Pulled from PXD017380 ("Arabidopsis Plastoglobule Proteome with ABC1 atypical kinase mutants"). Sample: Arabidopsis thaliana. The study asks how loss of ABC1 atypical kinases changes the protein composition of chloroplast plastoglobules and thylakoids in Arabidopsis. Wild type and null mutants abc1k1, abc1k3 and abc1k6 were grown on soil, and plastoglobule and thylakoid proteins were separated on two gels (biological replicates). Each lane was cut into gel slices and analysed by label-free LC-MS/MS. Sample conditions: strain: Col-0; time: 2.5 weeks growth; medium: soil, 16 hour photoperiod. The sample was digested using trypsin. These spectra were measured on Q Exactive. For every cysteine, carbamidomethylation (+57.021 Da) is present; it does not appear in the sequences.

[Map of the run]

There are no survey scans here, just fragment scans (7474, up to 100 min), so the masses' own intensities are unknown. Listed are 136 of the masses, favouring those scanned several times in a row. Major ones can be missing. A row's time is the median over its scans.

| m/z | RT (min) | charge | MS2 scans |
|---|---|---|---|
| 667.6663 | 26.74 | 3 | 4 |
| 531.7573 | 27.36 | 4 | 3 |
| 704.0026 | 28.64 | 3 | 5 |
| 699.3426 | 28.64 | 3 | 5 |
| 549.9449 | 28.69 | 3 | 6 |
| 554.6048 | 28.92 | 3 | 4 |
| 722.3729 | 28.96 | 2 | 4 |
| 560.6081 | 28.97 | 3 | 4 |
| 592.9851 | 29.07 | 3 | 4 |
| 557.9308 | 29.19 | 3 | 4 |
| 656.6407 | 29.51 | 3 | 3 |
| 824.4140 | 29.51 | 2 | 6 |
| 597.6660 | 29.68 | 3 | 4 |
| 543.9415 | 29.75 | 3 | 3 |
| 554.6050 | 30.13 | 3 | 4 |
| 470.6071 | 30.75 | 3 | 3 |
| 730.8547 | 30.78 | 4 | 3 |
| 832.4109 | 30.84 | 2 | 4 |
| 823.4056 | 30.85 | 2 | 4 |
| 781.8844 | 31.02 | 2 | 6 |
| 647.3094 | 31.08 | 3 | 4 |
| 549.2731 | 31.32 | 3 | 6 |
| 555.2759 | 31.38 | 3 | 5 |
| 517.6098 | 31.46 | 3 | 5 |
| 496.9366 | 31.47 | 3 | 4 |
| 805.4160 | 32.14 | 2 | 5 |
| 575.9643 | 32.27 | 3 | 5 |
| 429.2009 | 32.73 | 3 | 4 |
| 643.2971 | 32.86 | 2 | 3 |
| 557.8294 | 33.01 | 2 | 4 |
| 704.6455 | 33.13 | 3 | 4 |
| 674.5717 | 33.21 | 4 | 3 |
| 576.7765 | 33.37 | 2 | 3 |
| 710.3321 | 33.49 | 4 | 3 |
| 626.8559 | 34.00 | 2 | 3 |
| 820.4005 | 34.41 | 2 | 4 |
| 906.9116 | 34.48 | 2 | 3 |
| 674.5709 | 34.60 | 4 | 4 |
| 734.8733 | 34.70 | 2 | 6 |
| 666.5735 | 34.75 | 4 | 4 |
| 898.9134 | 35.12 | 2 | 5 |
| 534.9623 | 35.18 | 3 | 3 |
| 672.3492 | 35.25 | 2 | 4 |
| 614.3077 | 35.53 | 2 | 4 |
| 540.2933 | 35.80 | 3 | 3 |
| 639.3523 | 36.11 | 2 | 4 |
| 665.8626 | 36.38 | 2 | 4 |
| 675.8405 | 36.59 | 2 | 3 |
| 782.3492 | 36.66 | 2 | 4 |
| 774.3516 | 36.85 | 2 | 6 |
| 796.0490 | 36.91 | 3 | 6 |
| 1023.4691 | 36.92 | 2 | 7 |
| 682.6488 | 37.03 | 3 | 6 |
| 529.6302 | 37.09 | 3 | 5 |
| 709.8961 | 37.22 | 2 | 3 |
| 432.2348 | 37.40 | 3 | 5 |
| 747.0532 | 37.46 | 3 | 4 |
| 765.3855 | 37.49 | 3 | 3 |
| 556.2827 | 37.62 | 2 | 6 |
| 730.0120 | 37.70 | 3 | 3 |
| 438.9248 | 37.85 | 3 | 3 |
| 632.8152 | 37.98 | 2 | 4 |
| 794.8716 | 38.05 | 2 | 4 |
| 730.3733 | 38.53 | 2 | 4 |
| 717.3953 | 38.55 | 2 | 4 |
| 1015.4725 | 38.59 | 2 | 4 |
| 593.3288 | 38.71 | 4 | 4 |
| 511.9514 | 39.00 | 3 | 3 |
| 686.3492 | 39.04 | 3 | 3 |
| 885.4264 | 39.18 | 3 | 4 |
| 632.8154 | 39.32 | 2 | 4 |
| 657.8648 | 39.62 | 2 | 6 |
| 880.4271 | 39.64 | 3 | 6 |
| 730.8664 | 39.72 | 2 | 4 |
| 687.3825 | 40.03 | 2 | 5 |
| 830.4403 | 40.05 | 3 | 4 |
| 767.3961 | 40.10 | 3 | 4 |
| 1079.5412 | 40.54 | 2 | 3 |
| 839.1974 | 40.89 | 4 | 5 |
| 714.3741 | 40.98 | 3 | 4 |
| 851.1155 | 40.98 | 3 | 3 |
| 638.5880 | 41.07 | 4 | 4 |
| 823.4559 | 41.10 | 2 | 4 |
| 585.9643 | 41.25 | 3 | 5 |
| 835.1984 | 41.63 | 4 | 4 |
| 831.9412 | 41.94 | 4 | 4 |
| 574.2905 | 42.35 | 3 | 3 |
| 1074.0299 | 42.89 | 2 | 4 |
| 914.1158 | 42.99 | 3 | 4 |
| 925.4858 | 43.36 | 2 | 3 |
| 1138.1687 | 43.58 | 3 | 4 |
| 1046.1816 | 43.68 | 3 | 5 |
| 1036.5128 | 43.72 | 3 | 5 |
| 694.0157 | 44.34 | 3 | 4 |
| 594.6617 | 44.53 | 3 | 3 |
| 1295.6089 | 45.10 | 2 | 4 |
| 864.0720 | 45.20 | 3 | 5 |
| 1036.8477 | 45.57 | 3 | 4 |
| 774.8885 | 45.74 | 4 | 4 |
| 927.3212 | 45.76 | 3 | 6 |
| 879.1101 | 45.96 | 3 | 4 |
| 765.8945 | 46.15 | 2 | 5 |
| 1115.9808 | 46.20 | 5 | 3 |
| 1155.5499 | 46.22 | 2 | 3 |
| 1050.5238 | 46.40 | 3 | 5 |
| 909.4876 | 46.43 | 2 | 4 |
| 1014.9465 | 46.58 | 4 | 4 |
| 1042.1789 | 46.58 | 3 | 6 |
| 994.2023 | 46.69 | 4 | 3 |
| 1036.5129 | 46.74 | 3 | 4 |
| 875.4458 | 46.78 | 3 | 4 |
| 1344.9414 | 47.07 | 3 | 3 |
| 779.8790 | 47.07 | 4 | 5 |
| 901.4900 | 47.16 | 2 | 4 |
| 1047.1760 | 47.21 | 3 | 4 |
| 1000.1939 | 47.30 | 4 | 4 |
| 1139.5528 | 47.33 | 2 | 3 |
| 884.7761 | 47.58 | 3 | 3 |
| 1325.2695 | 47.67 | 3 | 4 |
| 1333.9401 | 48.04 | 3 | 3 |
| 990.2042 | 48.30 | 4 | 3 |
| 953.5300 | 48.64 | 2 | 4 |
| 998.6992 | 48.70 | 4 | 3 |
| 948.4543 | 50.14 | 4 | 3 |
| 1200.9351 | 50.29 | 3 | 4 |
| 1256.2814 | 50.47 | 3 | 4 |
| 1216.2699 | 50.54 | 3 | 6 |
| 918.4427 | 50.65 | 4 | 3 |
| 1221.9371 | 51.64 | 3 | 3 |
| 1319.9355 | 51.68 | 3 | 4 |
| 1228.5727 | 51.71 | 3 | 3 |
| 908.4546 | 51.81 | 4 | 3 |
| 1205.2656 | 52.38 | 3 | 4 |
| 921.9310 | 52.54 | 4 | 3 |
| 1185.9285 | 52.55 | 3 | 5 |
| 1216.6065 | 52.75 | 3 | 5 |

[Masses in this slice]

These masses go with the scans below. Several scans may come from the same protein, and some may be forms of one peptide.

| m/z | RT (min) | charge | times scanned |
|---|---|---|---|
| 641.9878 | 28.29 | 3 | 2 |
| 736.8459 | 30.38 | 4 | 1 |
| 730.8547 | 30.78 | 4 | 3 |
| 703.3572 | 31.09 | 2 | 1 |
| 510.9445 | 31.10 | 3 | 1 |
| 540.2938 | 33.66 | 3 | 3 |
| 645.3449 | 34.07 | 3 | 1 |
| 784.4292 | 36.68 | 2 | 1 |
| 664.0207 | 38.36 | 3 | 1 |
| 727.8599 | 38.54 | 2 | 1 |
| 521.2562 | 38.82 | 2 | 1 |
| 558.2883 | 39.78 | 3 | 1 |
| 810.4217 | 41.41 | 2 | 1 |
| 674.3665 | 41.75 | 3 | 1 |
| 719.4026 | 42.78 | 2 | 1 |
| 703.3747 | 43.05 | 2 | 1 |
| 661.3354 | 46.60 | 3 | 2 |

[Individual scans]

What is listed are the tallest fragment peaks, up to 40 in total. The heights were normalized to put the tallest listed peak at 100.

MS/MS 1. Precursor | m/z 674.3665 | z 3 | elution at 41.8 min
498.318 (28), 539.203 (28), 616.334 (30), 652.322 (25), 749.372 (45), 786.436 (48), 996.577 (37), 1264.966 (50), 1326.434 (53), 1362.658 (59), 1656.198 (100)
Peak labels: 786.436 -> y8; 996.577 -> y10; 616.334 -> b6
Candidates, best first:
1. LYPGGKFFDPLGLASDPVK (60%)
Source protein: Chlorophyll a-b binding protein CP29.2, chloroplastic (LHCB4.2, Q9XF88), if the peptide is right

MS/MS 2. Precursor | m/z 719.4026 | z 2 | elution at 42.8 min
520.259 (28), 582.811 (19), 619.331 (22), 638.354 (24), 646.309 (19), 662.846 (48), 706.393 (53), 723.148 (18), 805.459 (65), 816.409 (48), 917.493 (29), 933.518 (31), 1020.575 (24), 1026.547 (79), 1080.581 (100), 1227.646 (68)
Peak labels: 1080.581 -> y9; 1227.646 -> y10; 805.459 -> y7; 706.393 -> y6; 662.846 -> y11^2; 933.518 -> y8; 917.493 -> b8; 520.259 -> int(PFFQ)
Candidates, best first:
1. LPFFQVGQVFQK (99%)
Source protein: Probable plastid-lipid-associated protein 10, chloroplastic (PAP10, Q8W4F1)

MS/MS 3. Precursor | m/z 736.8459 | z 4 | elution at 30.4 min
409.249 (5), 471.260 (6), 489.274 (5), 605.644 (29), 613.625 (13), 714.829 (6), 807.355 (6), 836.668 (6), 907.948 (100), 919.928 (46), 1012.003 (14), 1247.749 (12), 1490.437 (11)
Peak labels: 919.928 -> y17^2; 1012.003 -> y19^2; 613.625 -> y17^3; 807.355 -> y14^2; 471.260 -> y4-H2O; 489.274 -> y4; 409.249 -> y7^2
Candidates, best first:
1. GGSTGYDNAVALPAGGRGDEEELSKENVK + an aluminium ion in place of three protons (+23.958 Da) (site open) (40%)
Source protein: Oxygen-evolving enhancer protein 1-2, chloroplastic (PSBO2, Q9S841), if the peptide is right

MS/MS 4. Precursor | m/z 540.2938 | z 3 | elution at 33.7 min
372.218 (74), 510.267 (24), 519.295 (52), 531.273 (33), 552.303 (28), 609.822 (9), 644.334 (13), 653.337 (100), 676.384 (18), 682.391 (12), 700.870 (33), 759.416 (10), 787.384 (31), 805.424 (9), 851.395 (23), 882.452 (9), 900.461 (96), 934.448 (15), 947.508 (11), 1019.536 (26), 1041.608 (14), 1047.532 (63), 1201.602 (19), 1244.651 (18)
Peak labels: 653.337 -> y11^2; 372.218 -> y4; 519.295 -> y5; 700.870 -> y12-H2O^2; 552.303 -> y9^2; 1201.602 -> y10-NH3; 644.334 -> y11-H2O^2; 947.508 -> y8; 759.416 -> y13^2; 609.822 -> y10^2
Candidates, best first:
1. TVISDRPLW[Dioxidation]FPGAK (85%)
Source protein: Chlorophyll a-b binding protein CP29.2, chloroplastic (LHCB4.2, Q9XF88)

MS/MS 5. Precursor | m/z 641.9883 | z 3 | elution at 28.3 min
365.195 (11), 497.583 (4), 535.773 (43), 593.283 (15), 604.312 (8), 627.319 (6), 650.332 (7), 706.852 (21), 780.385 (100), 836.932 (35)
Peak labels: 780.385 -> y15^2; 535.773 -> y11^2; 836.932 -> y16^2; 706.852 -> y14^2; 593.283 -> y12^2; 365.195 -> b4
Candidates, best first:
1. GGHIFNIDGAGSDGRPTPR (90%)
Source protein: Chlorophyll(ide) b reductase NOL, chloroplastic (NOL, Q8LEU3)

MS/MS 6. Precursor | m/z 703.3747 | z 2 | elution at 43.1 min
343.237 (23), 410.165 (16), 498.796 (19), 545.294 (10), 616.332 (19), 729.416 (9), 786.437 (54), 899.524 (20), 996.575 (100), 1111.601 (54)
Peak labels: 996.575 -> y10; 786.437 -> y8; 1111.601 -> y11; 343.237 -> y3; 899.524 -> y9; 498.796 -> y10^2; 616.332 -> y6; 545.294 -> y5; 729.416 -> y7
Candidates, best first:
1. FFDPLGLASDPVK (99%)
Source protein: Chlorophyll a-b binding protein CP29.2, chloroplastic (LHCB4.2, Q9XF88)

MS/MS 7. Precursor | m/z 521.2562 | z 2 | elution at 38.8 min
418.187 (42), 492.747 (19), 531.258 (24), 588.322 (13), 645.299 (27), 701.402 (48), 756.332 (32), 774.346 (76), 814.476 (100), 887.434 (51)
Peak labels: 774.346 -> y6; 887.434 -> y7; 756.332 -> y6-H2O; 645.299 -> y5; 531.258 -> y4; 492.747 -> y8^2
Candidates, best first:
1. GPIENLFDH (99%)
Source protein: Chlorophyll a-b binding protein 2.2, chloroplastic (LHCB2.2, Q9S7J7) (or a close relative)

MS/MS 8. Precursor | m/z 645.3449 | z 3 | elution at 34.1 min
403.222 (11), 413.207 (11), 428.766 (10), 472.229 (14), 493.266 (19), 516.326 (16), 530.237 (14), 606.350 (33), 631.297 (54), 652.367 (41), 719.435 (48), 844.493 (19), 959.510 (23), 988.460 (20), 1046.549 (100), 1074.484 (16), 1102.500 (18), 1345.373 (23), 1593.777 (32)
Peak labels: 631.297 -> b5; 719.435 -> y7; 652.367 -> y12^2; 606.350 -> y6; 988.460 -> b8; 493.266 -> y5; 1102.500 -> b9; 530.237 -> b4; 413.207 -> b7^2
Candidates, best first:
1. REPM[Oxidation]TPPYNILITGSTK (99%)
Source protein: Chlorophyll(ide) b reductase NOL, chloroplastic (NOL, Q8LEU3)

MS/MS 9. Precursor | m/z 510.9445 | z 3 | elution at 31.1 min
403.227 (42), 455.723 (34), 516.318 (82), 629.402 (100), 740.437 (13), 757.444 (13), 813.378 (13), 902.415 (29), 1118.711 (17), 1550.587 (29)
Peak labels: 629.402 -> y5; 516.318 -> y4; 403.227 -> y3; 902.415 -> b8; 740.437 -> y6-NH3; 757.444 -> y6
Candidates, best first:
1. LKNESDSQLLDIR (90%)
Source protein: Rhodanese-like domain-containing protein 4A, chloroplastic (STR4A, Q56XR7)

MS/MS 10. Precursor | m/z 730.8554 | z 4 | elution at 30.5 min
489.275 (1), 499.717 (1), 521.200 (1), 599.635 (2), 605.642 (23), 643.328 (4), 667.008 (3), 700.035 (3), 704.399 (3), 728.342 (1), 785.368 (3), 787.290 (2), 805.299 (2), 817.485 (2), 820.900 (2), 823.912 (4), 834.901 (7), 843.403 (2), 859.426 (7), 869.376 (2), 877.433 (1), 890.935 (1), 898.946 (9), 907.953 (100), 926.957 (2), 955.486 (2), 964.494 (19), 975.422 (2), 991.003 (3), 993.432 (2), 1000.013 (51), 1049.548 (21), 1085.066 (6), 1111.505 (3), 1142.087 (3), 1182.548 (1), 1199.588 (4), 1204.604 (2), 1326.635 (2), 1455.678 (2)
Peak labels: 907.953 -> y17^2; 1000.013 -> y19^2; 605.642 -> y17^3; 1049.548 -> y20^2; 964.494 -> y18^2; 898.946 -> y17-H2O^2; 859.426 -> y16^2; 1085.066 -> y21^2; 823.912 -> y15^2; 643.328 -> y18^3; 1199.588 -> y23^2; 991.003 -> y19-H2O^2; 1142.087 -> y22^2; 704.399 -> y6; 700.035 -> y20^3; 667.008 -> y19^3; 1204.604 -> y10; 975.422 -> b11-H2O; 955.486 -> y18-H2O^2; 993.432 -> b11; 817.485 -> y7; 489.275 -> y4
Candidates, best first:
1. GGSTGYDNAVALPAGGRGDEEELSKENVK (90%)
Source protein: Oxygen-evolving enhancer protein 1-2, chloroplastic (PSBO2, Q9S841)

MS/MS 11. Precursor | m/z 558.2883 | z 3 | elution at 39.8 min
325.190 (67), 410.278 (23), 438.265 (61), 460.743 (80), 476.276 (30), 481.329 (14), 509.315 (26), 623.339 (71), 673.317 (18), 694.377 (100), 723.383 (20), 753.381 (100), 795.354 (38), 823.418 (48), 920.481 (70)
Peak labels: 753.381 -> b7; 694.377 -> y6; 460.743 -> y8^2; 623.339 -> y5; 920.481 -> y8; 325.190 -> b3; 438.265 -> b4; 823.418 -> y7; 476.276 -> y4; 509.315 -> b5; 410.278 -> a4
Candidates, best first:
1. PLNLAEDPEAFSELK (99%)
Source protein: Chlorophyll a-b binding protein 2.2, chloroplastic (LHCB2.2, Q9S7J7) (or a close relative)

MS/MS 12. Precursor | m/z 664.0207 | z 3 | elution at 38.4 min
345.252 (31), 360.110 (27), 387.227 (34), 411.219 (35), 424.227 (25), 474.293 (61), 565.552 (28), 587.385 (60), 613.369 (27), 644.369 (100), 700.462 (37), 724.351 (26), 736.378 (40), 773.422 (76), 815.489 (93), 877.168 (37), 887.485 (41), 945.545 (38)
Peak labels: 815.489 -> y7; 773.422 -> b7; 474.293 -> y4; 700.462 -> y6; 345.252 -> y3
Candidates, best first:
1. SFKPLAEASDEDLIEVVK (90%)
Source protein: Chlorophyll(ide) b reductase NOL, chloroplastic (NOL, Q8LEU3)

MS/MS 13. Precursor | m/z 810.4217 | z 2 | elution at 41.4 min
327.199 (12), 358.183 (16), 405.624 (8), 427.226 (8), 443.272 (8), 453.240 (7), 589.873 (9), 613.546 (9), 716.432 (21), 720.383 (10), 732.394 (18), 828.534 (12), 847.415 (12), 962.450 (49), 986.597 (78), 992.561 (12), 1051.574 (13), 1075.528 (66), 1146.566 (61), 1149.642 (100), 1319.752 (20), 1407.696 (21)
Peak labels: 1075.528 -> y9; 1146.566 -> y10; 962.450 -> y8; 1407.696 -> y12; 732.394 -> y6; 327.199 -> b3; 847.415 -> y7
Candidates, best first:
1. VLNFAIDDSVLEER (99%)
Source protein: Adenylate kinase 3 (ADK2, Q9FK35)

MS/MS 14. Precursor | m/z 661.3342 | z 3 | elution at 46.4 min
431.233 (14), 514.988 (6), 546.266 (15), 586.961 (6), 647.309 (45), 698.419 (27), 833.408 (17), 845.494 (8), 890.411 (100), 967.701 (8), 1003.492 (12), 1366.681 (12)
Peak labels: 890.411 -> y7; 647.309 -> y5; 546.266 -> y4; 431.233 -> y3; 1003.492 -> y8
Candidates, best first:
1. LAGIGGFSEFLGWTDQQR (90%)
Source protein: Rhodanese-like domain-containing protein 11, chloroplastic (STR11, Q0WWT7)

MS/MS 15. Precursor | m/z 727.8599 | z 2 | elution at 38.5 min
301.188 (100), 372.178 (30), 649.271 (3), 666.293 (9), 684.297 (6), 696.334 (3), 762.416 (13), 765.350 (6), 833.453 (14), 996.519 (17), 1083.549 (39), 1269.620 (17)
Peak labels: 301.188 -> y3; 1083.549 -> y10; 996.519 -> y9; 1269.620 -> y11; 833.453 -> y8; 762.416 -> y7
Candidates, best first:
1. NAWSYATNFVPGK (99%)
Source protein: Chlorophyll a-b binding protein 2.2, chloroplastic (LHCB2.2, Q9S7J7)

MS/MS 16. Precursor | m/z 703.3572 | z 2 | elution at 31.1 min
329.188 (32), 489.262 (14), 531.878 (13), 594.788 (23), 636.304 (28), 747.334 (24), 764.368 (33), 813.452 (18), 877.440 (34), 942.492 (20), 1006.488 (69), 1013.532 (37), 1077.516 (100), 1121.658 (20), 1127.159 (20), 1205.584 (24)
Peak labels: 1077.516 -> y9; 1006.488 -> y8; 1013.532 -> y9-CH4SO; 877.440 -> y7; 764.368 -> y6; 329.188 -> b3; 636.304 -> y5; 747.334 -> y6-NH3; 1205.584 -> y10; 594.788 -> y10-NH3^2; 942.492 -> y8-CH4SO; 813.452 -> y7-CH4SO; 489.262 -> y4
Candidates, best first:
1. SLQAELQM[Oxidation]QDVK (99%)
Source protein: Chlorophyll(ide) b reductase NOL, chloroplastic (NOL, Q8LEU3)

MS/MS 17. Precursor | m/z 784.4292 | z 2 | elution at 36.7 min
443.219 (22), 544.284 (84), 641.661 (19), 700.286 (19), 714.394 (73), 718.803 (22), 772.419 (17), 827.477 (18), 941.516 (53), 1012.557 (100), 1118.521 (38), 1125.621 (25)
Peak labels: 1012.557 -> y10; 544.284 -> y5; 714.394 -> y7; 941.516 -> y9; 1125.621 -> y11; 443.219 -> b4; 827.477 -> y8
Candidates, best first:
1. LAEEIANLGIPQGSR (90%)
Source protein: Protein PTST, chloroplastic (PTST, Q94AX2)

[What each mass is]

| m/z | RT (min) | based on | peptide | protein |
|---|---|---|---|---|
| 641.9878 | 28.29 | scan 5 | GGHIFNIDGAGSDGRPTPR | NOL |
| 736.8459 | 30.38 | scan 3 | GGSTGYDNAVALPAGGRGDEEELSKENVK plus an aluminium ion in place of three protons (+23.958 Da), site not determined (only a guess) | PSBO2, if the peptide is right |
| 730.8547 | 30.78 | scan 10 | GGSTGYDNAVALPAGGRGDEEELSKENVK | PSBO2 |
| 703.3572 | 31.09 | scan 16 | SLQAELQM[Oxidation]QDVK | NOL |
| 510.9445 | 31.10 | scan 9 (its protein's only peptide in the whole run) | LKNESDSQLLDIR | STR4A (rests on one peptide) |
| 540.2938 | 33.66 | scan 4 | TVISDRPLW[Dioxidation]FPGAK | LHCB4.2 |
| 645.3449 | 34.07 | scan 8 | REPM[Oxidation]TPPYNILITGSTK | NOL |
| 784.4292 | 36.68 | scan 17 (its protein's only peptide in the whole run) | LAEEIANLGIPQGSR | PTST (rests on one peptide) |
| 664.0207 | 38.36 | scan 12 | SFKPLAEASDEDLIEVVK | NOL |
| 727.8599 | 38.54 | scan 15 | NAWSYATNFVPGK | LHCB2.2 |
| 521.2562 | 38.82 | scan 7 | GPIENLFDH | LHCB2.2 (or a close relative) |
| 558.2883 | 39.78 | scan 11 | PLNLAEDPEAFSELK | LHCB2.2 (or a close relative) |
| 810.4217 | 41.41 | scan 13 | VLNFAIDDSVLEER | ADK2 |
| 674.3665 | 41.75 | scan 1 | LYPGGKFFDPLGLASDPVK (uncertain) | LHCB4.2, if the peptide is right |
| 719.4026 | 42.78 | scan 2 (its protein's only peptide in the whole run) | LPFFQVGQVFQK | PAP10 (rests on one peptide) |
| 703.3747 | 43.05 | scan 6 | FFDPLGLASDPVK | LHCB4.2 |
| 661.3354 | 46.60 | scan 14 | LAGIGGFSEFLGWTDQQR | STR11 |

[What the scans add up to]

- Scans 4 and 6: 2 peptides of Chlorophyll a-b binding protein CP29.2, chloroplastic (LHCB4.2, Q9XF88). These scans cover residues 47-60 and 219-231 of its 287 residues. Scan 1 may belong here too.
- Scans 5, 8, 12 and 16: 4 peptides of Chlorophyll(ide) b reductase NOL, chloroplastic (NOL, Q8LEU3). These scans cover residues 73-89, 171-188, 211-229 and 246-257 of its 348 residues.
- Scans 7, 11 and 15: 3 peptides of Chlorophyll a-b binding protein 2.2, chloroplastic (LHCB2.2, Q9S7J7). These scans cover residues 196-210, 237-245 and 253-265 of its 265 residues. 2 of the peptides could also come from a close relative.